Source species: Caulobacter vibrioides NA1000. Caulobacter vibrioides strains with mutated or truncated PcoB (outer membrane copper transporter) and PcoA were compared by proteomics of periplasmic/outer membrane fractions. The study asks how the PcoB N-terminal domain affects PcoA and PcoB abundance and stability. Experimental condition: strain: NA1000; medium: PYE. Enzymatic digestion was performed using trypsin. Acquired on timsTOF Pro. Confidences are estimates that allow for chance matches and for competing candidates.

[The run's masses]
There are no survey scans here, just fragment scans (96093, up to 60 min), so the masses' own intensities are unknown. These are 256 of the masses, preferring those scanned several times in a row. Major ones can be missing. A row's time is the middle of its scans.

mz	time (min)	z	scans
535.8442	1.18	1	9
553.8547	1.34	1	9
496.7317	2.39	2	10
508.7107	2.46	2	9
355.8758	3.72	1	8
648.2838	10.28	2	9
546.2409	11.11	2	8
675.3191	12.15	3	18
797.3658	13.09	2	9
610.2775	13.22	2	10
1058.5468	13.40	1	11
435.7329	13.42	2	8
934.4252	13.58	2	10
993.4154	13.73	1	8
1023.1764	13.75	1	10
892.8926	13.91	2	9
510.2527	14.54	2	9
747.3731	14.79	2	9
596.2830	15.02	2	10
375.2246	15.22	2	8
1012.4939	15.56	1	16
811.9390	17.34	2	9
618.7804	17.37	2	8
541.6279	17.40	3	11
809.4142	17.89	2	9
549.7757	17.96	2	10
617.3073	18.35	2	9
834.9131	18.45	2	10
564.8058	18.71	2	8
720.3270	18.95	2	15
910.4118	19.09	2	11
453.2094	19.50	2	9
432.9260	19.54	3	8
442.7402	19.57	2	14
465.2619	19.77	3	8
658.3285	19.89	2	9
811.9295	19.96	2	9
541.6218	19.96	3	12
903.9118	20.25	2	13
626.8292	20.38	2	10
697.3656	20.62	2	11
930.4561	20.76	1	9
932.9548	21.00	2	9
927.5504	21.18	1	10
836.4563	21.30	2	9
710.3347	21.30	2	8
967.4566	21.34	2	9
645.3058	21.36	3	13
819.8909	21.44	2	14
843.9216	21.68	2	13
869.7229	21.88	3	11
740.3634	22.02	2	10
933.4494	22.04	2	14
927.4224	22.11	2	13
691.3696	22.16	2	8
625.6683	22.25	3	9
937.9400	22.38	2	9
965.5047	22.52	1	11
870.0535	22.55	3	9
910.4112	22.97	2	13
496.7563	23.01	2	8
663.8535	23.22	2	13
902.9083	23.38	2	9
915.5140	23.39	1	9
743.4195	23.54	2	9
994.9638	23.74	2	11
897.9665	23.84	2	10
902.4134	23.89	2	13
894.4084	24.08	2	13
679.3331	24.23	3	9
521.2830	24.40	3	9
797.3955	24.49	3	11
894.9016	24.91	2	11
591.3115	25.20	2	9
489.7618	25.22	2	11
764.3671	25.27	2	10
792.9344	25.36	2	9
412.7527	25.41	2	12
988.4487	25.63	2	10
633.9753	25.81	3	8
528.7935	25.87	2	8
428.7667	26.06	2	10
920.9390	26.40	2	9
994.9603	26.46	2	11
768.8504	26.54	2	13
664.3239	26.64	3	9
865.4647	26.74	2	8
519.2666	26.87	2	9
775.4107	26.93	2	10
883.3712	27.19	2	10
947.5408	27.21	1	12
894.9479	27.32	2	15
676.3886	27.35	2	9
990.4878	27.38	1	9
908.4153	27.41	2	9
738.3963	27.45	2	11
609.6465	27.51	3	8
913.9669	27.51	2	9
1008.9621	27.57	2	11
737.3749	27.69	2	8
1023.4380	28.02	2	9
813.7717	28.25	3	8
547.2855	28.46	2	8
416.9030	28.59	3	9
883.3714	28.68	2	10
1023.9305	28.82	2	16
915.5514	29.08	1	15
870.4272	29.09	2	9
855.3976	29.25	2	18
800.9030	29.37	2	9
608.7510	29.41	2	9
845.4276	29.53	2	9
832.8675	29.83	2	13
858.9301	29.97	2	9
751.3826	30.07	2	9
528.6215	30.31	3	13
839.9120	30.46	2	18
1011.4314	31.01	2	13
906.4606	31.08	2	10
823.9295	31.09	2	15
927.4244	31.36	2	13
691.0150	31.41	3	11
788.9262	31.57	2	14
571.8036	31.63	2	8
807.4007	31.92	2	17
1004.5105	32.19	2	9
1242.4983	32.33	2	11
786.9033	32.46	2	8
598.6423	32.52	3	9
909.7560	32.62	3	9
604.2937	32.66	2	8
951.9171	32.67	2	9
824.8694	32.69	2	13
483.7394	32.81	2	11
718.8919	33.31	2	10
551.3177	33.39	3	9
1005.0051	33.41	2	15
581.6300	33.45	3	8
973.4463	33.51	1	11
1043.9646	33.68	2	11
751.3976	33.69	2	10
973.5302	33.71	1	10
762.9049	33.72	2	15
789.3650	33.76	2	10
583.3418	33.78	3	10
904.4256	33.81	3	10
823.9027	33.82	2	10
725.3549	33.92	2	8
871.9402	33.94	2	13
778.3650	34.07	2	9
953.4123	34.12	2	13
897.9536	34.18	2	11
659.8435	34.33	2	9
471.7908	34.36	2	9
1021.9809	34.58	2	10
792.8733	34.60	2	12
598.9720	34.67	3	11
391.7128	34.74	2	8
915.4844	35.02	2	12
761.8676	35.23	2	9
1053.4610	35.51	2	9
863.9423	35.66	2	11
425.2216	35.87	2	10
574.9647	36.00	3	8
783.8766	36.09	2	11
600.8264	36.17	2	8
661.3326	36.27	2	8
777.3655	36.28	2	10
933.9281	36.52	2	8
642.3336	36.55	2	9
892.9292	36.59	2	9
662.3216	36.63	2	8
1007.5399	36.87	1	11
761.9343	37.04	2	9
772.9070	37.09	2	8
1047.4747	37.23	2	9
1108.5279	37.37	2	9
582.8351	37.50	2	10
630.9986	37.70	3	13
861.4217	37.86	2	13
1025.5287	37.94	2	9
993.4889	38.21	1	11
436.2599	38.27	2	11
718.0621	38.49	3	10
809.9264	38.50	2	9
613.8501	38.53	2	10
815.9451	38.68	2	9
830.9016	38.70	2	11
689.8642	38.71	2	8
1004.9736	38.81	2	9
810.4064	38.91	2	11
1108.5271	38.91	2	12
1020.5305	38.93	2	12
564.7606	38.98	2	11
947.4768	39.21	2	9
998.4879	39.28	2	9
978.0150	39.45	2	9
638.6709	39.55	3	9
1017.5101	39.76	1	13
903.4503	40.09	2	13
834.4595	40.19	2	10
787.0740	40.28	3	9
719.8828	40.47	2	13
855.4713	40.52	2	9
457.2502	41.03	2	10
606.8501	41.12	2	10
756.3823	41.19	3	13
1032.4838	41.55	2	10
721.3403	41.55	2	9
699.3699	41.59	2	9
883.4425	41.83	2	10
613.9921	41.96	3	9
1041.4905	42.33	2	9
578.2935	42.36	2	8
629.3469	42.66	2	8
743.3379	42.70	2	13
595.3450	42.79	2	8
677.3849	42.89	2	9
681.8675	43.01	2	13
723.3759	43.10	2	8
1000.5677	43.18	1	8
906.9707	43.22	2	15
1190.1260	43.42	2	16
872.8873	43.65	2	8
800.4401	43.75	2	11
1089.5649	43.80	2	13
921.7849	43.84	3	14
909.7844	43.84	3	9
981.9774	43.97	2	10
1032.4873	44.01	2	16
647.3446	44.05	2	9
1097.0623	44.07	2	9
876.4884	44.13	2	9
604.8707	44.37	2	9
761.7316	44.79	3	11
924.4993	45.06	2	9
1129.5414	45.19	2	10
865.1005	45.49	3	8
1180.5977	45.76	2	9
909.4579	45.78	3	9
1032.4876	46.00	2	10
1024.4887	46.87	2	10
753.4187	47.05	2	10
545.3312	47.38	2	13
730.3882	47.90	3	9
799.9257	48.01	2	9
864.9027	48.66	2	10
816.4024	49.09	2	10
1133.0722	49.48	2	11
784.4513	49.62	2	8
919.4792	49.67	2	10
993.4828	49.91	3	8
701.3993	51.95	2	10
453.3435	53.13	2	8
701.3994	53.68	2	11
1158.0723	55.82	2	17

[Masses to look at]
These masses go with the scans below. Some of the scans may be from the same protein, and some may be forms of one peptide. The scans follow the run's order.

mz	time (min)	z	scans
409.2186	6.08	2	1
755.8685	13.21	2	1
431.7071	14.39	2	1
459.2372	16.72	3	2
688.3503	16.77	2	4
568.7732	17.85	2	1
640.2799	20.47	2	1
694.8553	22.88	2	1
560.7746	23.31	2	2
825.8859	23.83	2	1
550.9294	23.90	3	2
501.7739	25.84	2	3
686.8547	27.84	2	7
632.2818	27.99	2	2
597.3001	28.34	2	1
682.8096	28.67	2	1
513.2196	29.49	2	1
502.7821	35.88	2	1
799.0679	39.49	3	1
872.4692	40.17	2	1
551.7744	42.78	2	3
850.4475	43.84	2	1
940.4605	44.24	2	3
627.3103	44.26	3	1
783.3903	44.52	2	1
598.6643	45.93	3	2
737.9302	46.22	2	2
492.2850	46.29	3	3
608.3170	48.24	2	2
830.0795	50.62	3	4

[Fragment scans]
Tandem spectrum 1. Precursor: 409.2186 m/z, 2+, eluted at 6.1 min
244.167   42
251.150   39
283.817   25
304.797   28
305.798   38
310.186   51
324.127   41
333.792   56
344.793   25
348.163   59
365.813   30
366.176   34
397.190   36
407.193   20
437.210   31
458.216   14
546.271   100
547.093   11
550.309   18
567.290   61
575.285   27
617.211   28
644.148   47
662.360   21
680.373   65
First choice: HLDAHPK [99%]
Marked peaks:
244.167   42 y2
251.150   39 b2
283.817   25 ?
304.797   28 ?
305.798   38 ?
310.186   51 ?
324.127   41 int. DAH
333.792   56 ?
344.793   25 ?
348.163   59 b3-H2O
365.813   30 ?
366.176   34 b3
397.190   36 ?
407.193   20 ?
437.210   31 b4
458.216   14 ?
546.271   100 ?
547.093   11 ?
550.309   18 ?
567.290   61 y5
575.285   27 ?
617.211   28 ?
644.148   47 ?
662.360   21 y6-H2O
680.373   65 y6

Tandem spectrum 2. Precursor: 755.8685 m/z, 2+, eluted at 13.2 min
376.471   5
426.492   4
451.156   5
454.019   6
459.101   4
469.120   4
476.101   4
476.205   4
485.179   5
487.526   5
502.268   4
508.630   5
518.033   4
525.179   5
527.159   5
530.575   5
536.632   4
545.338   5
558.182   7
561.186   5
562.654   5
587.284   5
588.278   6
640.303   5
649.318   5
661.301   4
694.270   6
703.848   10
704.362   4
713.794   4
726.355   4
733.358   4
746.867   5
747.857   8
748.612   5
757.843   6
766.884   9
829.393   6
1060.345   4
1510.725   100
First choice: GRVEHSYPHSWR [60%]; another sequence or form [40%]
Marked peaks:
376.471   5 ?
426.492   4 ?
451.156   5 ?
454.019   6 ?
459.101   4 ?
469.120   4 ?
476.101   4 ?
476.205   4 ?
485.179   5 ?
487.526   5 ?
502.268   4 ?
508.630   5 ?
518.033   4 ?
525.179   5 ?
527.159   5 ?
530.575   5 ?
536.632   4 ?
545.338   5 ?
558.182   7 ?
561.186   5 ?
562.654   5 ?
587.284   5 ?
588.278   6 ?
640.303   5 y10-H2O^2
649.318   5 y10^2
661.301   4 ?
694.270   6 ?
703.848   10 ?
704.362   4 ?
713.794   4 ?
726.355   4 ?
733.358   4 ?
746.867   5 parent-H2O^2
747.857   8 ?
748.612   5 ?
757.843   6 ?
766.884   9 ?
829.393   6 b7
1060.345   4 ?
1510.725   100 parent

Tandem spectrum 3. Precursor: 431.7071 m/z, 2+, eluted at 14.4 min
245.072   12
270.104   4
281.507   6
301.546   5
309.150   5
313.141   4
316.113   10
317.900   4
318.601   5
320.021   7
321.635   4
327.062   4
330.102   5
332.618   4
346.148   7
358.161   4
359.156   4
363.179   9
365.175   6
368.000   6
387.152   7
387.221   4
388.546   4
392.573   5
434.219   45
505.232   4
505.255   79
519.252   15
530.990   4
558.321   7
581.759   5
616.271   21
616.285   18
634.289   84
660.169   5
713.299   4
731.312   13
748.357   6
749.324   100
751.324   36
First choice: IDEAAMGR [99%]
Marked peaks:
245.072   12 ?
270.104   4 ?
281.507   6 ?
301.546   5 ?
309.150   5 ?
313.141   4 ?
316.113   10 int. DEA
317.900   4 ?
318.601   5 ?
320.021   7 ?
321.635   4 ?
327.062   4 ?
330.102   5 ?
332.618   4 ?
346.148   7 ?
358.161   4 b3
359.156   4 ?
363.179   9 y3
365.175   6 ?
368.000   6 ?
387.152   7 int. DEAA
387.221   4 ?
388.546   4 ?
392.573   5 ?
434.219   45 y4
505.232   4 ?
505.255   79 y5
519.252   15 ?
530.990   4 ?
558.321   7 ?
581.759   5 ?
616.271   21 ?
616.285   18 y6-H2O
634.289   84 ?
660.169   5 ?
713.299   4 ?
731.312   13 y7-H2O
748.357   6 ?
749.324   100 y7
751.324   36 ?

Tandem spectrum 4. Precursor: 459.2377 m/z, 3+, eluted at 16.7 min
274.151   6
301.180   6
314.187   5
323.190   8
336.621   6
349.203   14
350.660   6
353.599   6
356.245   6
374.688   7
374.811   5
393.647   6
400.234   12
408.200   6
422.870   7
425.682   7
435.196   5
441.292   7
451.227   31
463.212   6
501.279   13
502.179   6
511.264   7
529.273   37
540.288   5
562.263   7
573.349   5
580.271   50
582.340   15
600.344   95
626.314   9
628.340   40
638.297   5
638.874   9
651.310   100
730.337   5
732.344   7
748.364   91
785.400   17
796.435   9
First choice: RKDEVPAEEFR [99%]
Marked peaks:
274.151   6 ?
301.180   6 ?
314.187   5 ?
323.190   8 ?
336.621   6 ?
349.203   14 ?
350.660   6 ?
353.599   6 ?
356.245   6 ?
374.688   7 y6^2
374.811   5 ?
393.647   6 ?
400.234   12 b3
408.200   6 ?
422.870   7 ?
425.682   7 ?
435.196   5 ?
441.292   7 ?
451.227   31 y3
463.212   6 ?
501.279   13 a4
502.179   6 ?
511.264   7 b4-H2O
529.273   37 b4
540.288   5 ?
562.263   7 y4-H2O
573.349   5 ?
580.271   50 y4
582.340   15 ?
600.344   95 a5
626.314   9 ?
628.340   40 b5
638.297   5 ?
638.874   9 ?
651.310   100 y5
730.337   5 ?
732.344   7 ?
748.364   91 y6
785.400   17 ?
796.435   9 b7

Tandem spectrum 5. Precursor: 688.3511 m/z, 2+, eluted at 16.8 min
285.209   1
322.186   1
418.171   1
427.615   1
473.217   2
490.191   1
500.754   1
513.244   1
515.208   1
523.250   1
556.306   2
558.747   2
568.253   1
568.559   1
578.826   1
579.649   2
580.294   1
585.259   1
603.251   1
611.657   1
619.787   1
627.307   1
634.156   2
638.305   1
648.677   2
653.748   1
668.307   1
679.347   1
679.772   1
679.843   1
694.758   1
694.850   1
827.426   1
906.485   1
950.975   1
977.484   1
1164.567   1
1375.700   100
First choice: RKDEVPAEEFR [60%]; another sequence or form [40%]
Marked peaks:
285.209   1 b2
322.186   1 y2
418.171   1 ?
427.615   1 ?
473.217   2 ?
490.191   1 ?
500.754   1 ?
513.244   1 ?
515.208   1 ?
523.250   1 ?
556.306   2 ?
558.747   2 ?
568.253   1 ?
568.559   1 ?
578.826   1 ?
579.649   2 ?
580.294   1 ?
585.259   1 ?
603.251   1 ?
611.657   1 ?
619.787   1 ?
627.307   1 ?
634.156   2 ?
638.305   1 ?
648.677   2 ?
653.748   1 ?
668.307   1 ?
679.347   1 parent-H2O^2
679.772   1 ?
679.843   1 parent-NH3^2
694.758   1 ?
694.850   1 ?
827.426   1 ?
906.485   1 ?
950.975   1 ?
977.484   1 ?
1164.567   1 ?
1375.700   100 parent

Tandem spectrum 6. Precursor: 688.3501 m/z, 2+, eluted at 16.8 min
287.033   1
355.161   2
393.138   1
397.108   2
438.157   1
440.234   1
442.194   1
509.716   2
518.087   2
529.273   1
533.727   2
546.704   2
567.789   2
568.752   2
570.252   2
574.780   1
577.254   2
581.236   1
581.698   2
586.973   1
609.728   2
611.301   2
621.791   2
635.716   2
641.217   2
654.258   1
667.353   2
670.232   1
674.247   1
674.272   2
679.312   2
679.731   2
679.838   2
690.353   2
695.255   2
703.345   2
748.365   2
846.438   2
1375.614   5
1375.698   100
First choice: RKDEVPAEEFR [60%]; another sequence or form [40%]
Marked peaks:
287.033   1 ?
355.161   2 ?
393.138   1 ?
397.108   2 ?
438.157   1 ?
440.234   1 ?
442.194   1 ?
509.716   2 ?
518.087   2 ?
529.273   1 b4
533.727   2 ?
546.704   2 ?
567.789   2 ?
568.752   2 ?
570.252   2 ?
574.780   1 ?
577.254   2 ?
581.236   1 ?
581.698   2 ?
586.973   1 ?
609.728   2 ?
611.301   2 ?
621.791   2 ?
635.716   2 ?
641.217   2 ?
654.258   1 ?
667.353   2 ?
670.232   1 ?
674.247   1 ?
674.272   2 ?
679.312   2 ?
679.731   2 ?
679.838   2 parent-NH3^2
690.353   2 ?
695.255   2 ?
703.345   2 ?
748.365   2 y6
846.438   2 ?
1375.614   5 ?
1375.698   100 parent

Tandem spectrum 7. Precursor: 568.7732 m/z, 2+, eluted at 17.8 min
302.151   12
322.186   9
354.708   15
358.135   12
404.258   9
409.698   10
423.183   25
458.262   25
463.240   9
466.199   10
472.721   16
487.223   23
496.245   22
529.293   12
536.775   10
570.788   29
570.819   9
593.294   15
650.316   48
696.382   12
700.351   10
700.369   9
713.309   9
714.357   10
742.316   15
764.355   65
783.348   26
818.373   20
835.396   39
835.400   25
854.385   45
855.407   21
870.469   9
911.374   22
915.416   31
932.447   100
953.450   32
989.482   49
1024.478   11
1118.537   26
First choice: FGPANGAVM[Oxidation]EK [99%]
Marked peaks:
302.151   12 b3
322.186   9 ?
354.708   15 ?
358.135   12 ?
404.258   9 ?
409.698   10 ?
423.183   25 y3
458.262   25 y4-CH4SO
463.240   9 ?
466.199   10 ?
472.721   16 ?
487.223   23 b5
496.245   22 ?
529.293   12 y5-CH4SO
536.775   10 parent-CH4SO^2
570.788   29 ?
570.819   9 ?
593.294   15 y5
650.316   48 y6
696.382   12 ?
700.351   10 ?
700.369   9 ?
713.309   9 ?
714.357   10 b8
742.316   15 ?
764.355   65 y7
783.348   26 ?
818.373   20 y8-NH3
835.396   39 y8
835.400   25 ?
854.385   45 ?
855.407   21 ?
870.469   9 ?
911.374   22 ?
915.416   31 y9-NH3
932.447   100 y9
953.450   32 ?
989.482   49 y10
1024.478   11 ?
1118.537   26 ?

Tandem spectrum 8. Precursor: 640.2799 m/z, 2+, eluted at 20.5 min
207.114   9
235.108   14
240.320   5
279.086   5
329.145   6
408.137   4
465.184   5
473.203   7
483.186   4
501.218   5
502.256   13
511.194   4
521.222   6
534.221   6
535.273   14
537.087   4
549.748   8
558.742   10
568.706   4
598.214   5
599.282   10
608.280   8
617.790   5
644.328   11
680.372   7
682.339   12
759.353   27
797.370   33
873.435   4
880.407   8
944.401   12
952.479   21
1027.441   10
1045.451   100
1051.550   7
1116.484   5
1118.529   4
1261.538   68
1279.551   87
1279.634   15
First choice: YATM[Oxidation]DFTSEAK [99%]
Marked peaks:
207.114   9 a2
235.108   14 b2
240.320   5 ?
279.086   5 ?
329.145   6 ?
408.137   4 ?
465.184   5 b4-H2O
473.203   7 ?
483.186   4 b4
501.218   5 ?
502.256   13 ?
511.194   4 ?
521.222   6 ?
534.221   6 b5-CH4SO
535.273   14 y5
537.087   4 ?
549.748   8 y10-H2O^2
558.742   10 y10^2
568.706   4 ?
598.214   5 b5
599.282   10 ?
608.280   8 parent-CH4SO^2
617.790   5 ?
644.328   11 ?
680.372   7 ?
682.339   12 y6
759.353   27 ?
797.370   33 y7
873.435   4 ?
880.407   8 y8-CH4SO
944.401   12 y8
952.479   21 ?
1027.441   10 y9-H2O
1045.451   100 y9
1051.550   7 ?
1116.484   5 y10
1118.529   4 ?
1261.538   68 ?
1279.551   87 parent
1279.634   15 ?

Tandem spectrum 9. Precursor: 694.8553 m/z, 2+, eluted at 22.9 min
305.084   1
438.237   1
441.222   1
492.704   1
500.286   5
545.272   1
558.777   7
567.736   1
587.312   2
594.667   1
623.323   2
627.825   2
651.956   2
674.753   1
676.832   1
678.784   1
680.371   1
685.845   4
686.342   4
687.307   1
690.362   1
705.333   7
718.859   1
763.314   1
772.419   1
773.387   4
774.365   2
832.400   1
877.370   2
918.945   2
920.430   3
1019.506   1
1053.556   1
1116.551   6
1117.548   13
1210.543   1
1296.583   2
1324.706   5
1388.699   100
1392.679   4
First choice: GSKPVM[Oxidation]WSPVER [99%]
Marked peaks:
305.084   1 ?
438.237   1 ?
441.222   1 ?
492.704   1 ?
500.286   5 y4
545.272   1 ?
558.777   7 y9^2
567.736   1 ?
587.312   2 y5
594.667   1 ?
623.323   2 ?
627.825   2 ?
651.956   2 ?
674.753   1 ?
676.832   1 ?
678.784   1 ?
680.371   1 ?
685.845   4 parent-H2O^2
686.342   4 parent-NH3^2
687.307   1 ?
690.362   1 ?
705.333   7 ?
718.859   1 ?
763.314   1 ?
772.419   1 ?
773.387   4 y6
774.365   2 ?
832.400   1 ?
877.370   2 ?
918.945   2 ?
920.430   3 y7
1019.506   1 y8
1053.556   1 ?
1116.551   6 y9
1117.548   13 ?
1210.543   1 ?
1296.583   2 ?
1324.706   5 ?
1388.699   100 parent
1392.679   4 ?

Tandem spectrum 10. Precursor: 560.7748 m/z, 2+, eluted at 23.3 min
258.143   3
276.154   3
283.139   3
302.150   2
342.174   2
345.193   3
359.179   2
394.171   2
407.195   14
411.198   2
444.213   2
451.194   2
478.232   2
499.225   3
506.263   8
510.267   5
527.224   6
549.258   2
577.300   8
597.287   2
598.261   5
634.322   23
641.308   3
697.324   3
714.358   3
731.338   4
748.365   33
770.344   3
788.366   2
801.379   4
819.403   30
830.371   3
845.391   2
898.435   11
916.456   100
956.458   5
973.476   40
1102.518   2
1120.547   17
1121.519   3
Compared with scan 7, the neutral mass is about 16.00 Da lighter. Recurring here: scan 7's b3 and b8. Shifted by that mass: that scan's y3 to 407.195, y5 to 577.300, y6 to 634.322, y7 to 748.365, y8 to 819.403.
First choice: FGPANGAVMEK [99%]
Marked peaks:
258.143   3 y2-H2O
276.154   3 y2
283.139   3 int. PAN
302.150   2 b3
342.174   2 int. NGAV
345.193   3 ?
359.179   2 ?
394.171   2 ?
407.195   14 y3
411.198   2 int. PANGA
444.213   2 ?
451.194   2 ?
478.232   2 y10-H2O^2
499.225   3 ?
506.263   8 y4
510.267   5 int. PANGAV
527.224   6 b6-NH3
549.258   2 ?
577.300   8 y5
597.287   2 ?
598.261   5 b7-NH3
634.322   23 y6
641.308   3 ?
697.324   3 b8-NH3
714.358   3 b8
731.338   4 y7-NH3
748.365   33 y7
770.344   3 ?
788.366   2 ?
801.379   4 ?
819.403   30 y8
830.371   3 ?
845.391   2 b9
898.435   11 ?
916.456   100 y9
956.458   5 y10-NH3
973.476   40 y10
1102.518   2 ?
1120.547   17 parent
1121.519   3 ?

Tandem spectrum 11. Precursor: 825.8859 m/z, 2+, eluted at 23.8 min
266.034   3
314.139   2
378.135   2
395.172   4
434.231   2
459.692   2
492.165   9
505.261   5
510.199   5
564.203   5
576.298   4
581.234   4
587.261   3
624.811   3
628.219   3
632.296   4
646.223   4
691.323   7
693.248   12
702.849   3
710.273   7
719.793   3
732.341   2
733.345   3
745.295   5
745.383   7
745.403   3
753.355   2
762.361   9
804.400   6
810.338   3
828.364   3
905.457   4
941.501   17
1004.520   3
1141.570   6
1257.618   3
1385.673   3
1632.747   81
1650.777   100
First choice: QHEDAEPVIEAAADR [99%]
Marked peaks:
266.034   3 ?
314.139   2 ?
378.135   2 b3-NH3
395.172   4 b3
434.231   2 ?
459.692   2 ?
492.165   9 ?
505.261   5 ?
510.199   5 b4
564.203   5 b5-NH3
576.298   4 ?
581.234   4 b5
587.261   3 ?
624.811   3 ?
628.219   3 ?
632.296   4 y6
646.223   4 ?
691.323   7 ?
693.248   12 b6-NH3
702.849   3 ?
710.273   7 b6
719.793   3 ?
732.341   2 ?
733.345   3 ?
745.295   5 ?
745.383   7 y7
745.403   3 ?
753.355   2 y14-NH3^2
762.361   9 ?
804.400   6 ?
810.338   3 ?
828.364   3 ?
905.457   4 ?
941.501   17 y9
1004.520   3 ?
1141.570   6 y11
1257.618   3 ?
1385.673   3 y13
1632.747   81 ?
1650.777   100 parent

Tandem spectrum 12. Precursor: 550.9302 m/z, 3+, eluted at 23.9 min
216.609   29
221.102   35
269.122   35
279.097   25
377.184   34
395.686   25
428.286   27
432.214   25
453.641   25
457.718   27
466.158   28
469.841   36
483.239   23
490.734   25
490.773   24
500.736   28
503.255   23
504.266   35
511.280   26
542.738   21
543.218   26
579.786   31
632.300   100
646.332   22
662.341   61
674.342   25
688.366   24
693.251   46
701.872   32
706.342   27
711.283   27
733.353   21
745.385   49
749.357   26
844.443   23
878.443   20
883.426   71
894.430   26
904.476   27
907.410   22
First choice: QHEDAEPVIEAAADR [90%]
Marked peaks:
216.609   29 ?
221.102   35 ?
269.122   35 ?
279.097   25 ?
377.184   34 ?
395.686   25 ?
428.286   27 ?
432.214   25 y4
453.641   25 ?
457.718   27 ?
466.158   28 ?
469.841   36 ?
483.239   23 ?
490.734   25 ?
490.773   24 ?
500.736   28 ?
503.255   23 y5
504.266   35 ?
511.280   26 ?
542.738   21 ?
543.218   26 ?
579.786   31 ?
632.300   100 y6
646.332   22 ?
662.341   61 ?
674.342   25 ?
688.366   24 ?
693.251   46 b6-NH3
701.872   32 ?
706.342   27 ?
711.283   27 ?
733.353   21 ?
745.385   49 y7
749.357   26 ?
844.443   23 y8
878.443   20 ?
883.426   71 ?
894.430   26 ?
904.476   27 ?
907.410   22 ?

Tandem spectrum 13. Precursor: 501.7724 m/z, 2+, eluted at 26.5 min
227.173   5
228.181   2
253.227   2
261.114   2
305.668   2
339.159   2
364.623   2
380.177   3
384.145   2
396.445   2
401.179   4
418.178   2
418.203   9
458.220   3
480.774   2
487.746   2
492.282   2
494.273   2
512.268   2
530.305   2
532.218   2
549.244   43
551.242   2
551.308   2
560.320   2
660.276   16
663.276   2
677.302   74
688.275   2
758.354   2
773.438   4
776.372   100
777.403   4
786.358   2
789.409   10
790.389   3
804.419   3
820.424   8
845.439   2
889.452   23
First choice: LLVQMQDR [99%]
Marked peaks:
227.173   5 b2
228.181   2 ?
253.227   2 ?
261.114   2 ?
305.668   2 ?
339.159   2 y5^2
364.623   2 ?
380.177   3 y6-NH3^2
384.145   2 ?
396.445   2 ?
401.179   4 y3-NH3
418.178   2 ?
418.203   9 y3
458.220   3 ?
480.774   2 ?
487.746   2 ?
492.282   2 ?
494.273   2 ?
512.268   2 ?
530.305   2 ?
532.218   2 y4-NH3
549.244   43 y4
551.242   2 ?
551.308   2 ?
560.320   2 ?
660.276   16 y5-NH3
663.276   2 ?
677.302   74 y5
688.275   2 ?
758.354   2 y6-H2O
773.438   4 ?
776.372   100 y6
777.403   4 ?
786.358   2 ?
789.409   10 ?
790.389   3 ?
804.419   3 ?
820.424   8 ?
845.439   2 ?
889.452   23 y7

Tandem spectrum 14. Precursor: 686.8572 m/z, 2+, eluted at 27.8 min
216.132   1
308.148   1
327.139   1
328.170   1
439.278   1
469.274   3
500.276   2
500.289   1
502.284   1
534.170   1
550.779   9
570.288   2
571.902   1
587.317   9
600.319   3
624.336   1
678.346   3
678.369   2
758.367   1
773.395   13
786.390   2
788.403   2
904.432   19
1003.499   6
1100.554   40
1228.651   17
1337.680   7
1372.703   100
Compared with scan 9, this peptide measures about 16.00 Da lighter. Recurring here: scan 9's y4, y5 and y6. Shifted by that mass, divided by the ion's charge: that scan's y7 to 904.432, y8 to 1003.499, y9 to 1100.554, y9^2 to 550.779.
First choice: GSKPVMWSPVER [99%]
Marked peaks:
216.132   1 int. SK
308.148   1 ?
327.139   1 ?
328.170   1 int. PVM
439.278   1 ?
469.274   3 b5
500.276   2 y4
500.289   1 ?
502.284   1 ?
534.170   1 ?
550.779   9 y9^2
570.288   2 y5-NH3
571.902   1 ?
587.317   9 y5
600.319   3 b6
624.336   1 ?
678.346   3 parent-NH3^2
678.369   2 ?
758.367   1 ?
773.395   13 y6
786.390   2 b7
788.403   2 ?
904.432   19 y7
1003.499   6 y8
1100.554   40 y9
1228.651   17 y10
1337.680   7 ?
1372.703   100 parent

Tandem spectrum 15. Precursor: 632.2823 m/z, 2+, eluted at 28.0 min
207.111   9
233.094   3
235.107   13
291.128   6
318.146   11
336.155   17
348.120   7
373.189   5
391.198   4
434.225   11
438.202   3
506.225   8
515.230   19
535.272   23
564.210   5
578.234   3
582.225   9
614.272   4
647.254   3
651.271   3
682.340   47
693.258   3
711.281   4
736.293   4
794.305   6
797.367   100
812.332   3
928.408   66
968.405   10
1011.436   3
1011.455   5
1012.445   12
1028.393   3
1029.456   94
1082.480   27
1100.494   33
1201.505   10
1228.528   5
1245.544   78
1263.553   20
Relative to scan 8, the neutral mass is about 16.00 Da lighter. Shared peaks include scan 8's b2, y5, y6 and y7. Shifted by that mass: that scan's b5 to 582.225, y8 to 928.408, y9 to 1029.456, y10 to 1100.494.
First choice: YATMDFTSEAK [99%]
Marked peaks:
207.111   9 a2
233.094   3 int. TM
235.107   13 b2
291.128   6 ?
318.146   11 b3-H2O
336.155   17 b3
348.120   7 int. TMD
373.189   5 ?
391.198   4 ?
434.225   11 y4
438.202   3 ?
506.225   8 y9-H2O^2
515.230   19 y9^2
535.272   23 y5
564.210   5 b5-H2O
578.234   3 ?
582.225   9 b5
614.272   4 ?
647.254   3 ?
651.271   3 ?
682.340   47 y6
693.258   3 ?
711.281   4 b6-H2O
736.293   4 ?
794.305   6 ?
797.367   100 y7
812.332   3 b7-H2O
928.408   66 y8
968.405   10 ?
1011.436   3 y9-H2O
1011.455   5 ?
1012.445   12 ?
1028.393   3 ?
1029.456   94 y9
1082.480   27 y10-H2O
1100.494   33 y10
1201.505   10 ?
1228.528   5 ?
1245.544   78 ?
1263.553   20 parent

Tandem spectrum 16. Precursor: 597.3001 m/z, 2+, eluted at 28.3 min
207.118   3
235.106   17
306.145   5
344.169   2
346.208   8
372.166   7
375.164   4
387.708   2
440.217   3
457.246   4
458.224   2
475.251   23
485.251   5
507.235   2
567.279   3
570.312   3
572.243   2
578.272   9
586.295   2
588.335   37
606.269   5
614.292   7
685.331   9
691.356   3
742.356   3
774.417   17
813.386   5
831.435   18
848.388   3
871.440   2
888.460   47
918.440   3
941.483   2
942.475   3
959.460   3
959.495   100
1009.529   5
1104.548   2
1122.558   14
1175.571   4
First choice: AYAGGWIEAQK [99%]
Marked peaks:
207.118   3 ?
235.106   17 b2
306.145   5 b3
344.169   2 ?
346.208   8 y3
372.166   7 int. AGGW
375.164   4 ?
387.708   2 y6^2
440.217   3 ?
457.246   4 ?
458.224   2 y4-NH3
475.251   23 y4
485.251   5 ?
507.235   2 ?
567.279   3 ?
570.312   3 ?
572.243   2 ?
578.272   9 a6
586.295   2 ?
588.335   37 y5
606.269   5 b6
614.292   7 ?
685.331   9 ?
691.356   3 ?
742.356   3 ?
774.417   17 y6
813.386   5 ?
831.435   18 y7
848.388   3 b8
871.440   2 ?
888.460   47 y8
918.440   3 ?
941.483   2 y9-H2O
942.475   3 y9-NH3
959.460   3 ?
959.495   100 y9
1009.529   5 ?
1104.548   2 y10-H2O
1122.558   14 y10
1175.571   4 ?

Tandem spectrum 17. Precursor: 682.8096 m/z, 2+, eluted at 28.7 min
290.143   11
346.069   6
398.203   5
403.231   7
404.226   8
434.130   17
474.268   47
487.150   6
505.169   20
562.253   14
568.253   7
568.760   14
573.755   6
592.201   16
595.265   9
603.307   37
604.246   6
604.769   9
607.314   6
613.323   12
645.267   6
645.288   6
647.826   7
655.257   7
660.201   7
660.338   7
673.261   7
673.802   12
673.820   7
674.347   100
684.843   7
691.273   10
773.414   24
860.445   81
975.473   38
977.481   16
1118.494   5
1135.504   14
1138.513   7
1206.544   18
First choice: ASAC[Carbamidomethyl]DSVAEALDR [99%]
Marked peaks:
290.143   11 y2
346.069   6 ?
398.203   5 ?
403.231   7 y3
404.226   8 ?
434.130   17 int. SAC[Carbamidomethyl]D
474.268   47 y4
487.150   6 ?
505.169   20 b5
562.253   14 ?
568.253   7 y10^2
568.760   14 ?
573.755   6 ?
592.201   16 b6
595.265   9 y11-NH3^2
603.307   37 y5
604.246   6 ?
604.769   9 ?
607.314   6 ?
613.323   12 ?
645.267   6 ?
645.288   6 ?
647.826   7 ?
655.257   7 ?
660.201   7 ?
660.338   7 ?
673.261   7 b7-H2O
673.802   12 parent-H2O^2
673.820   7 ?
674.347   100 y6
684.843   7 ?
691.273   10 b7
773.414   24 y7
860.445   81 y8
975.473   38 y9
977.481   16 ?
1118.494   5 y10-NH3
1135.504   14 y10
1138.513   7 ?
1206.544   18 y11

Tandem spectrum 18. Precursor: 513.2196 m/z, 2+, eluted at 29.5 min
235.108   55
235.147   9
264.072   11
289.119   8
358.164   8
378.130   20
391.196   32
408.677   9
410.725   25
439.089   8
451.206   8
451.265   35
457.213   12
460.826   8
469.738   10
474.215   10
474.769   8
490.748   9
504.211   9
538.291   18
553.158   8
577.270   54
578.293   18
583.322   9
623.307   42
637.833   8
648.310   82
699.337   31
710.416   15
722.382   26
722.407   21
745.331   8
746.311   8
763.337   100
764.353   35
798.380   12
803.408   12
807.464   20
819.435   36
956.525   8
First choice: DFDAWSER [99%]
Marked peaks:
235.108   55 a2
235.147   9 ?
264.072   11 ?
289.119   8 ?
358.164   8 ?
378.130   20 b3
391.196   32 y3
408.677   9 ?
410.725   25 ?
439.089   8 ?
451.206   8 ?
451.265   35 ?
457.213   12 ?
460.826   8 ?
469.738   10 ?
474.215   10 ?
474.769   8 ?
490.748   9 ?
504.211   9 parent-H2O^2
538.291   18 ?
553.158   8 ?
577.270   54 y4
578.293   18 ?
583.322   9 ?
623.307   42 ?
637.833   8 ?
648.310   82 y5
699.337   31 ?
710.416   15 ?
722.382   26 ?
722.407   21 ?
745.331   8 y6-H2O
746.311   8 y6-NH3
763.337   100 y6
764.353   35 ?
798.380   12 ?
803.408   12 ?
807.464   20 ?
819.435   36 ?
956.525   8 ?

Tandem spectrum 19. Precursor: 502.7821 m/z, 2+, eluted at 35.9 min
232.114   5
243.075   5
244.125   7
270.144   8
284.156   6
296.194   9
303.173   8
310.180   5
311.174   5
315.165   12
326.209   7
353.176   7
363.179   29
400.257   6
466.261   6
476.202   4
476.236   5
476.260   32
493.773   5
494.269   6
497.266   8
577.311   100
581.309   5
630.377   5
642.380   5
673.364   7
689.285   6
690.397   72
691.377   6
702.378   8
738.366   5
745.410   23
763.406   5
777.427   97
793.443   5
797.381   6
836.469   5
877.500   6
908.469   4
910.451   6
First choice: AGVSLTLMGR [99%]
Marked peaks:
232.114   5 ?
243.075   5 ?
244.125   7 ?
270.144   8 ?
284.156   6 ?
296.194   9 ?
303.173   8 ?
310.180   5 ?
311.174   5 ?
315.165   12 b4
326.209   7 ?
353.176   7 ?
363.179   29 y3
400.257   6 ?
466.261   6 ?
476.202   4 ?
476.236   5 ?
476.260   32 y4
493.773   5 parent-H2O^2
494.269   6 parent-NH3^2
497.266   8 ?
577.311   100 y5
581.309   5 ?
630.377   5 ?
642.380   5 b7
673.364   7 y6-NH3
689.285   6 ?
690.397   72 y6
691.377   6 ?
702.378   8 ?
738.366   5 ?
745.410   23 ?
763.406   5 ?
777.427   97 y7
793.443   5 ?
797.381   6 ?
836.469   5 ?
877.500   6 ?
908.469   4 ?
910.451   6 ?

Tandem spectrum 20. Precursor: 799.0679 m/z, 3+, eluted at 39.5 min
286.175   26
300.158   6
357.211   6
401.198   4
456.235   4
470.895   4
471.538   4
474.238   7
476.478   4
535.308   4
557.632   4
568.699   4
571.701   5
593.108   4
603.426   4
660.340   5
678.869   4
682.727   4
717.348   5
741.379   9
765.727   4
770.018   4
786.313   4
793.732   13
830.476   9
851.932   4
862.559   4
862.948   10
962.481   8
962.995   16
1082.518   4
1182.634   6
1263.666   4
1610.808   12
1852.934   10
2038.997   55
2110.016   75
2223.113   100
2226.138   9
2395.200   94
First choice: TALADAEIEYHDHVSPTIWVK [90%]
Marked peaks:
286.175   26 b3
300.158   6 ?
357.211   6 b4
401.198   4 ?
456.235   4 ?
470.895   4 ?
471.538   4 ?
474.238   7 ?
476.478   4 ?
535.308   4 ?
557.632   4 ?
568.699   4 ?
571.701   5 ?
593.108   4 ?
603.426   4 ?
660.340   5 ?
678.869   4 ?
682.727   4 ?
717.348   5 ?
741.379   9 y12^2
765.727   4 ?
770.018   4 ?
786.313   4 ?
793.732   13 ?
830.476   9 y7
851.932   4 ?
862.559   4 ?
862.948   10 ?
962.481   8 y16^2
962.995   16 ?
1082.518   4 ?
1182.634   6 ?
1263.666   4 ?
1610.808   12 y13
1852.934   10 y15
2038.997   55 y17
2110.016   75 y18
2223.113   100 y19
2226.138   9 ?
2395.200   94 parent

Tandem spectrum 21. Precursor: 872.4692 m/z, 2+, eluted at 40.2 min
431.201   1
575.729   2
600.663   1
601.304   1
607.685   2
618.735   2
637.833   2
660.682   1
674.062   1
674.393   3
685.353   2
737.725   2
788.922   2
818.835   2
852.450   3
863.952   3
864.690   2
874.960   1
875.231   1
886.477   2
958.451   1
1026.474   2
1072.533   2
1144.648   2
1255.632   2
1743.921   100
First choice: IGAMVETRPDWLISR [90%]
Marked peaks:
431.201   1 ?
575.729   2 ?
600.663   1 ?
601.304   1 b6
607.685   2 ?
618.735   2 ?
637.833   2 ?
660.682   1 ?
674.062   1 ?
674.393   3 y5
685.353   2 b12^2
737.725   2 ?
788.922   2 ?
818.835   2 ?
852.450   3 ?
863.952   3 parent-NH3^2
864.690   2 ?
874.960   1 ?
875.231   1 ?
886.477   2 y7
958.451   1 ?
1026.474   2 ?
1072.533   2 ?
1144.648   2 ?
1255.632   2 y10-NH3
1743.921   100 parent

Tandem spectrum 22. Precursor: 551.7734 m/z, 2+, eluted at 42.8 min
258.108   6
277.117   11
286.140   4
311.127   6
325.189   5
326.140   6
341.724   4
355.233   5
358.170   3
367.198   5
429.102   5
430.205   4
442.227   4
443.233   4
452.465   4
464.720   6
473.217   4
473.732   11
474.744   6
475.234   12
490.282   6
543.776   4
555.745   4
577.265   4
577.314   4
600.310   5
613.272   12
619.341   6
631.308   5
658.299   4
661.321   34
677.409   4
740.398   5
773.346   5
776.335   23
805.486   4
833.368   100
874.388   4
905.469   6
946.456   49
First choice: GVLGDWWNR [99%]
Marked peaks:
258.108   6 ?
277.117   11 ?
286.140   4 int. LGD
311.127   6 ?
325.189   5 ?
326.140   6 ?
341.724   4 ?
355.233   5 ?
358.170   3 ?
367.198   5 ?
429.102   5 ?
430.205   4 ?
442.227   4 b5
443.233   4 ?
452.465   4 ?
464.720   6 y7-H2O^2
473.217   4 ?
473.732   11 y7^2
474.744   6 ?
475.234   12 y3
490.282   6 ?
543.776   4 ?
555.745   4 ?
577.265   4 ?
577.314   4 ?
600.310   5 ?
613.272   12 ?
619.341   6 ?
631.308   5 ?
658.299   4 ?
661.321   34 y4
677.409   4 ?
740.398   5 ?
773.346   5 ?
776.335   23 y5
805.486   4 ?
833.368   100 y6
874.388   4 ?
905.469   6 ?
946.456   49 y7

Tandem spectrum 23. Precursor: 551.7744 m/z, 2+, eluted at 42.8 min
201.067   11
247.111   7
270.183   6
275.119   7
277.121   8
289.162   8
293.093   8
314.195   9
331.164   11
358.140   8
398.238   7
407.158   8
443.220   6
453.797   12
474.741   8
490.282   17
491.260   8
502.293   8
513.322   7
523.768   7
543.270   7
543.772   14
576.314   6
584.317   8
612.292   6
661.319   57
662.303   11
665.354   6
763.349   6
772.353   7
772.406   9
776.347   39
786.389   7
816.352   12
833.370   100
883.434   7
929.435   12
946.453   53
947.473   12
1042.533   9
The same precursor as scan 22 and at about the same time. The peaks in common include that scan's y4, y5, y6 and y7.
First choice: GVLGDWWNR [99%]
Marked peaks:
201.067   11 ?
247.111   7 ?
270.183   6 b3
275.119   7 ?
277.121   8 ?
289.162   8 y2
293.093   8 ?
314.195   9 ?
331.164   11 y4^2
358.140   8 ?
398.238   7 ?
407.158   8 ?
443.220   6 ?
453.797   12 ?
474.741   8 ?
490.282   17 ?
491.260   8 ?
502.293   8 ?
513.322   7 ?
523.768   7 ?
543.270   7 ?
543.772   14 ?
576.314   6 ?
584.317   8 ?
612.292   6 ?
661.319   57 y4
662.303   11 ?
665.354   6 ?
763.349   6 ?
772.353   7 ?
772.406   9 ?
776.347   39 y5
786.389   7 ?
816.352   12 ?
833.370   100 y6
883.434   7 ?
929.435   12 y7-NH3
946.453   53 y7
947.473   12 ?
1042.533   9 ?

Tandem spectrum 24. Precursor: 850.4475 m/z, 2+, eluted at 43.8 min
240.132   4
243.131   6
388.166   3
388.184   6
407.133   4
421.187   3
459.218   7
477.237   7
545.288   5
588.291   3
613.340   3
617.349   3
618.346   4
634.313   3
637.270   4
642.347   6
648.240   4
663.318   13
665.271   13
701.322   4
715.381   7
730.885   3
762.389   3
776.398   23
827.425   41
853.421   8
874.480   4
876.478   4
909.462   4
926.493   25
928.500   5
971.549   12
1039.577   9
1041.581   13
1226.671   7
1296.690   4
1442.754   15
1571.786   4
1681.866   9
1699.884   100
First choice: KEPEILEGWAALSEK [60%]; another sequence or form [40%]
Marked peaks:
240.132   4 b2-H2O
243.131   6 ?
388.166   3 ?
388.184   6 ?
407.133   4 ?
421.187   3 ?
459.218   7 ?
477.237   7 ?
545.288   5 ?
588.291   3 ?
613.340   3 ?
617.349   3 ?
618.346   4 y6
634.313   3 ?
637.270   4 ?
642.347   6 ?
648.240   4 ?
663.318   13 ?
665.271   13 ?
701.322   4 ?
715.381   7 ?
730.885   3 ?
762.389   3 ?
776.398   23 ?
827.425   41 ?
853.421   8 ?
874.480   4 ?
876.478   4 ?
909.462   4 ?
926.493   25 ?
928.500   5 ?
971.549   12 ?
1039.577   9 ?
1041.581   13 ?
1226.671   7 ?
1296.690   4 ?
1442.754   15 y13
1571.786   4 y14
1681.866   9 ?
1699.884   100 parent

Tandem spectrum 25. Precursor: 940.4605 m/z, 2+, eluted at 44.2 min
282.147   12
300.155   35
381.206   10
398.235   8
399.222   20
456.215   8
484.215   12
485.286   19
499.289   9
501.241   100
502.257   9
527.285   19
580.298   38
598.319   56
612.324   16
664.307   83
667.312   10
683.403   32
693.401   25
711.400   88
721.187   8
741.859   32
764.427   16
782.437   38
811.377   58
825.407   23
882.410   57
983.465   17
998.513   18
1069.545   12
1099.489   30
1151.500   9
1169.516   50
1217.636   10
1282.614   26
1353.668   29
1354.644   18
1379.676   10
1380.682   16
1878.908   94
First choice: EVAVQAIADTAFYPDGGR [99%]
Marked peaks:
282.147   12 b3-H2O
300.155   35 b3
381.206   10 ?
398.235   8 ?
399.222   20 b4
456.215   8 ?
484.215   12 y5-NH3
485.286   19 ?
499.289   9 a5
501.241   100 y5
502.257   9 ?
527.285   19 b5
580.298   38 b6-H2O
598.319   56 b6
612.324   16 ?
664.307   83 y6
667.312   10 ?
683.403   32 a7
693.401   25 b7-H2O
711.400   88 b7
721.187   8 ?
741.859   32 ?
764.427   16 b8-H2O
782.437   38 b8
811.377   58 y7
825.407   23 ?
882.410   57 y8
983.465   17 y9
998.513   18 b10
1069.545   12 b11
1099.489   30 ?
1151.500   9 y11-H2O
1169.516   50 y11
1217.636   10 ?
1282.614   26 y12
1353.668   29 y13
1354.644   18 ?
1379.676   10 b13
1380.682   16 b13 13C
1878.908   94 ?

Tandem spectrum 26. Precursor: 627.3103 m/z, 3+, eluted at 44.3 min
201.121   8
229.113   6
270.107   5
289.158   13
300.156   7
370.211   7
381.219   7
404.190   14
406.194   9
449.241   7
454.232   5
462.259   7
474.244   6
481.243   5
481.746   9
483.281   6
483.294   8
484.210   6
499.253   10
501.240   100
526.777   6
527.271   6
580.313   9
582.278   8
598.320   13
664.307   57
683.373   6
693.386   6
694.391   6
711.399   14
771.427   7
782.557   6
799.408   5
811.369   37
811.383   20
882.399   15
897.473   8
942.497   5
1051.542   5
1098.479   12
Same neutral mass as scan 25, in a different charge state and at about the same time. Shared peaks include that scan's b3, b6, b7, y5, y6, y7 and y8.
First choice: EVAVQAIADTAFYPDGGR [99%]
Marked peaks:
201.121   8 a2
229.113   6 ?
270.107   5 int. PDG
289.158   13 y3
300.156   7 b3
370.211   7 ?
381.219   7 b4-H2O
404.190   14 y4
406.194   9 y7^2
449.241   7 ?
454.232   5 ?
462.259   7 ?
474.244   6 ?
481.243   5 ?
481.746   9 ?
483.281   6 ?
483.294   8 ?
484.210   6 y5-NH3
499.253   10 ?
501.240   100 y5
526.777   6 ?
527.271   6 ?
580.313   9 b6-H2O
582.278   8 ?
598.320   13 b6
664.307   57 y6
683.373   6 ?
693.386   6 b7-H2O
694.391   6 b7-NH3
711.399   14 b7
771.427   7 ?
782.557   6 ?
799.408   5 ?
811.369   37 y7
811.383   20 ?
882.399   15 y8
897.473   8 b9
942.497   5 ?
1051.542   5 b11-H2O
1098.479   12 y10

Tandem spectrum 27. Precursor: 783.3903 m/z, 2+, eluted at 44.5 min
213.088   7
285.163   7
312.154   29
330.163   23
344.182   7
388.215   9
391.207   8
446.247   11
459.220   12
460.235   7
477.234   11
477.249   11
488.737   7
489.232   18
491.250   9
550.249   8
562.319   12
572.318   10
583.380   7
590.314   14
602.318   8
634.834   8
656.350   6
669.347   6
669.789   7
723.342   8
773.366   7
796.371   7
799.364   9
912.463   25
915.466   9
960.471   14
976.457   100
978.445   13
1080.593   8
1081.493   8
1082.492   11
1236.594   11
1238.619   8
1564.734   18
First choice: ETVFLPDTPFPM[Oxidation]R [90%]
Marked peaks:
213.088   7 b2-H2O
285.163   7 ?
312.154   29 b3-H2O
330.163   23 b3
344.182   7 ?
388.215   9 ?
391.207   8 ?
446.247   11 ?
459.220   12 b4-H2O
460.235   7 ?
477.234   11 b4
477.249   11 ?
488.737   7 y8^2
489.232   18 ?
491.250   9 ?
550.249   8 ?
562.319   12 a5
572.318   10 b5-H2O
583.380   7 ?
590.314   14 b5
602.318   8 ?
634.834   8 ?
656.350   6 ?
669.347   6 ?
669.789   7 ?
723.342   8 ?
773.366   7 ?
796.371   7 ?
799.364   9 ?
912.463   25 ?
915.466   9 ?
960.471   14 ?
976.457   100 y8
978.445   13 ?
1080.593   8 ?
1081.493   8 ?
1082.492   11 ?
1236.594   11 y10
1238.619   8 ?
1564.734   18 ?

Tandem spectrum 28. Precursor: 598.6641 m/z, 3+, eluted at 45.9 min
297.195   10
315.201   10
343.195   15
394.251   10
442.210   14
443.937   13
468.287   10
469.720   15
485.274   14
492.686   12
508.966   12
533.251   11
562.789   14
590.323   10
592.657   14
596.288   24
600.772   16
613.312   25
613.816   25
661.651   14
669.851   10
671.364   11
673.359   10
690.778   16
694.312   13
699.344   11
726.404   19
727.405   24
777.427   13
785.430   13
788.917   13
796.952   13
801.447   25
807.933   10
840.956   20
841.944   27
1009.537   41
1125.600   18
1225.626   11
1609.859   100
First choice: LAGTLITDAHLADVLDR [99%]
Marked peaks:
297.195   10 ?
315.201   10 a4
343.195   15 b4
394.251   10 ?
442.210   14 ?
443.937   13 ?
468.287   10 ?
469.720   15 ?
485.274   14 y4-NH3
492.686   12 ?
508.966   12 ?
533.251   11 ?
562.789   14 y10^2
590.323   10 ?
592.657   14 parent-H2O^3
596.288   24 ?
600.772   16 ?
613.312   25 y11^2
613.816   25 y11^2 13C
661.651   14 ?
669.851   10 y12^2
671.364   11 ?
673.359   10 ?
690.778   16 ?
694.312   13 ?
699.344   11 ?
726.404   19 y13^2
727.405   24 ?
777.427   13 ?
785.430   13 b8
788.917   13 ?
796.952   13 ?
801.447   25 y7
807.933   10 ?
840.956   20 y16^2
841.944   27 ?
1009.537   41 y9
1125.600   18 ?
1225.626   11 y11
1609.859   100 y15

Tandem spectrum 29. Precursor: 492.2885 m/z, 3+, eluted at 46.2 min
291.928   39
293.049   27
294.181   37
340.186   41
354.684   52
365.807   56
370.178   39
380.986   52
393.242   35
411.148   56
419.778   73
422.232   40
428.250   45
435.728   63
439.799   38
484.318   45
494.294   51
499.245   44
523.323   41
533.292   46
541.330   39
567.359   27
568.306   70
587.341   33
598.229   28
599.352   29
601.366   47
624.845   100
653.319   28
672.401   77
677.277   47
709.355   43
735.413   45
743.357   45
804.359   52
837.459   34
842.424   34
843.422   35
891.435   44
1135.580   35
First choice: LIIADKLAEDVFK [99%]
Marked peaks:
291.928   39 ?
293.049   27 ?
294.181   37 y2
340.186   41 ?
354.684   52 y6^2
365.807   56 ?
370.178   39 ?
380.986   52 ?
393.242   35 y3
411.148   56 ?
419.778   73 b8^2
422.232   40 ?
428.250   45 int. IADK
435.728   63 ?
439.799   38 ?
484.318   45 ?
494.294   51 ?
499.245   44 ?
523.323   41 ?
533.292   46 b10-NH3^2
541.330   39 ?
567.359   27 ?
568.306   70 y10^2
587.341   33 ?
598.229   28 ?
599.352   29 ?
601.366   47 ?
624.845   100 y11^2
653.319   28 ?
672.401   77 ?
677.277   47 ?
709.355   43 ?
735.413   45 ?
743.357   45 ?
804.359   52 ?
837.459   34 ?
842.424   34 ?
843.422   35 ?
891.435   44 ?
1135.580   35 y10

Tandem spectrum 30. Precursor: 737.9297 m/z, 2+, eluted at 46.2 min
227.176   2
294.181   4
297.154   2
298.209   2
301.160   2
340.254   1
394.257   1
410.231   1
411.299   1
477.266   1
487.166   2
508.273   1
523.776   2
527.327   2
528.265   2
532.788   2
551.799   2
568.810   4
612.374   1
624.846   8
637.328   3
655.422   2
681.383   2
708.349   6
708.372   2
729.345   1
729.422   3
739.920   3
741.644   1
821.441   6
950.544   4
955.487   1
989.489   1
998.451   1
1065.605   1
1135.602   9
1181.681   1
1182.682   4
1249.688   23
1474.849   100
Same neutral mass as scan 29, in a different charge state and at about the same time. The peaks in common include scan 29's y2, y10 and y11^2.
First choice: LIIADKLAEDVFK [99%]
Marked peaks:
227.176   2 b2
294.181   4 y2
297.154   2 ?
298.209   2 ?
301.160   2 ?
340.254   1 b3
394.257   1 ?
410.231   1 ?
411.299   1 b4
477.266   1 ?
487.166   2 ?
508.273   1 y4
523.776   2 y9-H2O^2
527.327   2 ?
528.265   2 ?
532.788   2 y9^2
551.799   2 ?
568.810   4 ?
612.374   1 ?
624.846   8 y11^2
637.328   3 y5
655.422   2 ?
681.383   2 y12^2
708.349   6 y6
708.372   2 ?
729.345   1 ?
729.422   3 parent-NH3^2
739.920   3 ?
741.644   1 ?
821.441   6 y7
950.544   4 b9-NH3
955.487   1 ?
989.489   1 ?
998.451   1 ?
1065.605   1 ?
1135.602   9 y10
1181.681   1 b11
1182.682   4 ?
1249.688   23 ?
1474.849   100 parent

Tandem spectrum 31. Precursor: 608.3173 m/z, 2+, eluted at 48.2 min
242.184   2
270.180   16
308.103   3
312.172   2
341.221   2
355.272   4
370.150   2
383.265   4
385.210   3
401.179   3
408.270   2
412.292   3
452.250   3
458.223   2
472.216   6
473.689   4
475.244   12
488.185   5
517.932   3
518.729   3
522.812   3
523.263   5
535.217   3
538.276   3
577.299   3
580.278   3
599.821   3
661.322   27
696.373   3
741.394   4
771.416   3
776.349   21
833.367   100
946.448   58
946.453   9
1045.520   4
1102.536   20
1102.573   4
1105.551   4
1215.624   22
Against scan 23, the neutral mass is about 113.09 Da heavier. The peaks in common include that scan's y4, y5, y6 and y7. Moved by the same mass: that scan's b3 to 383.265 (b4 here).
First choice: LGVLGDWWNR [99%]
Marked peaks:
242.184   2 a3
270.180   16 b3
308.103   3 ?
312.172   2 ?
341.221   2 ?
355.272   4 a4
370.150   2 ?
383.265   4 b4
385.210   3 int. VLGD
401.179   3 ?
408.270   2 ?
412.292   3 ?
452.250   3 ?
458.223   2 ?
472.216   6 int. LGDW
473.689   4 ?
475.244   12 y3
488.185   5 ?
517.932   3 ?
518.729   3 ?
522.812   3 ?
523.263   5 y8^2
535.217   3 ?
538.276   3 ?
577.299   3 ?
580.278   3 ?
599.821   3 ?
661.322   27 y4
696.373   3 ?
741.394   4 b7
771.416   3 ?
776.349   21 y5
833.367   100 y6
946.448   58 ?
946.453   9 y7
1045.520   4 y8
1102.536   20 y9
1102.573   4 ?
1105.551   4 ?
1215.624   22 parent

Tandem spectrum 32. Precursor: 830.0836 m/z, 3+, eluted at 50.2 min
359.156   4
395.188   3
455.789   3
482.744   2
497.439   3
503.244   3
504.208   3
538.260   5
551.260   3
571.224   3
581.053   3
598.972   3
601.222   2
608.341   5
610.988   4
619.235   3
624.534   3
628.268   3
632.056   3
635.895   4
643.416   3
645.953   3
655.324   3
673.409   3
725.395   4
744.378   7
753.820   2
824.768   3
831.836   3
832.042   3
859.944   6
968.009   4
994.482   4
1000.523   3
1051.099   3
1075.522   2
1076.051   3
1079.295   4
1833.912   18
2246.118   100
First choice: EIPDTVDPDGAYYPHVALFAGLK [60%]; another sequence or form [40%]
Marked peaks:
359.156   4 ?
395.188   3 ?
455.789   3 ?
482.744   2 ?
497.439   3 ?
503.244   3 ?
504.208   3 int. PDGAY
538.260   5 ?
551.260   3 ?
571.224   3 ?
581.053   3 ?
598.972   3 ?
601.222   2 ?
608.341   5 y11^2
610.988   4 ?
619.235   3 ?
624.534   3 ?
628.268   3 ?
632.056   3 ?
635.895   4 ?
643.416   3 ?
645.953   3 ?
655.324   3 b6
673.409   3 ?
725.395   4 y13^2
744.378   7 ?
753.820   2 ?
824.768   3 ?
831.836   3 ?
832.042   3 ?
859.944   6 y16^2
968.009   4 ?
994.482   4 ?
1000.523   3 ?
1051.099   3 ?
1075.522   2 ?
1076.051   3 ?
1079.295   4 ?
1833.912   18 y17
2246.118   100 y21

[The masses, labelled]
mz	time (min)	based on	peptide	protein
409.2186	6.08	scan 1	HLDAHPK	TetR-family transcriptional regulator (A0A0H3C918)
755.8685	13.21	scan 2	GRVEHSYPHSWR (uncertain)	ileS, if the peptide is right
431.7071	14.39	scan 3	IDEAAMGR	Dihydrofolate synthase/folylpolyglutamate synthase (A0A0H3CDY1)
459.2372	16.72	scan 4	RKDEVPAEEFR	ileS
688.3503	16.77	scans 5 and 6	RKDEVPAEEFR (uncertain)	ileS, if the peptide is right
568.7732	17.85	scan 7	FGPANGAVM[Oxidation]EK	ileS
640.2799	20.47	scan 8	YATM[Oxidation]DFTSEAK	ileS
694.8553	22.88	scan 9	GSKPVM[Oxidation]WSPVER	ileS
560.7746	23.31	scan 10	FGPANGAVMEK	ileS
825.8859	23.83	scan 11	QHEDAEPVIEAAADR	Dihydrofolate synthase/folylpolyglutamate synthase (A0A0H3CDY1)
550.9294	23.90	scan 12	QHEDAEPVIEAAADR	Dihydrofolate synthase/folylpolyglutamate synthase (A0A0H3CDY1)
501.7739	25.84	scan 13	LLVQMQDR	Dihydrofolate synthase/folylpolyglutamate synthase (A0A0H3CDY1)
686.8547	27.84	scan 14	GSKPVMWSPVER	ileS
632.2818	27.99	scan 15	YATMDFTSEAK	ileS
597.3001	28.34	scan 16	AYAGGWIEAQK	ileS
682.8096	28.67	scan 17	ASAC[Carbamidomethyl]DSVAEALDR	Dihydrofolate synthase/folylpolyglutamate synthase (A0A0H3CDY1)
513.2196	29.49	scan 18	DFDAWSER	Dihydrofolate synthase/folylpolyglutamate synthase (A0A0H3CDY1)
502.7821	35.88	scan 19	AGVSLTLMGR	Dihydrofolate synthase/folylpolyglutamate synthase (A0A0H3CDY1)
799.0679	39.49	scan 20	TALADAEIEYHDHVSPTIWVK	ileS
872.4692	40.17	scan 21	IGAMVETRPDWLISR	ileS
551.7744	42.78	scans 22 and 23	GVLGDWWNR	ileS
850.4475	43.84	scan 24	KEPEILEGWAALSEK (uncertain)	ileS, if the peptide is right
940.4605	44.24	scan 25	EVAVQAIADTAFYPDGGR	ileS
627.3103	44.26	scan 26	EVAVQAIADTAFYPDGGR	ileS
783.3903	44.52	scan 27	ETVFLPDTPFPM[Oxidation]R	ileS
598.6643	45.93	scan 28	LAGTLITDAHLADVLDR	Dihydrofolate synthase/folylpolyglutamate synthase (A0A0H3CDY1)
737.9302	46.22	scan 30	LIIADKLAEDVFK	ileS
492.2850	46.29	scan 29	LIIADKLAEDVFK	ileS
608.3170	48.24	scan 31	LGVLGDWWNR	ileS
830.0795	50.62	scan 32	EIPDTVDPDGAYYPHVALFAGLK (uncertain)	ileS, if the peptide is right

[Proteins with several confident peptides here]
- Scans 3, 11, 12, 13, 17, 18, 19 and 28: 7 peptides of Dihydrofolate synthase/folylpolyglutamate synthase (CCNA_03655, A0A0H3CDY1). These scans cover residues 91-107, 199-231, 234-241, 274-281 and 393-405 of its 437 residues.
- Scans 4, 7, 8, 9, 10, 14, 15, 16, 20, 21, 22, 23, 25, 26, 27, 29, 30 and 31: 12 peptides of Isoleucine--tRNA ligase (ileS, Q9AAA5). These scans cover residues 13-25, 128-138, 143-153, 159-179, 196-228, 291-303, 410-420, 473-490 and 493-507 of its 969 residues. Scans 2, 5, 6, 24 and 32 may belong here too.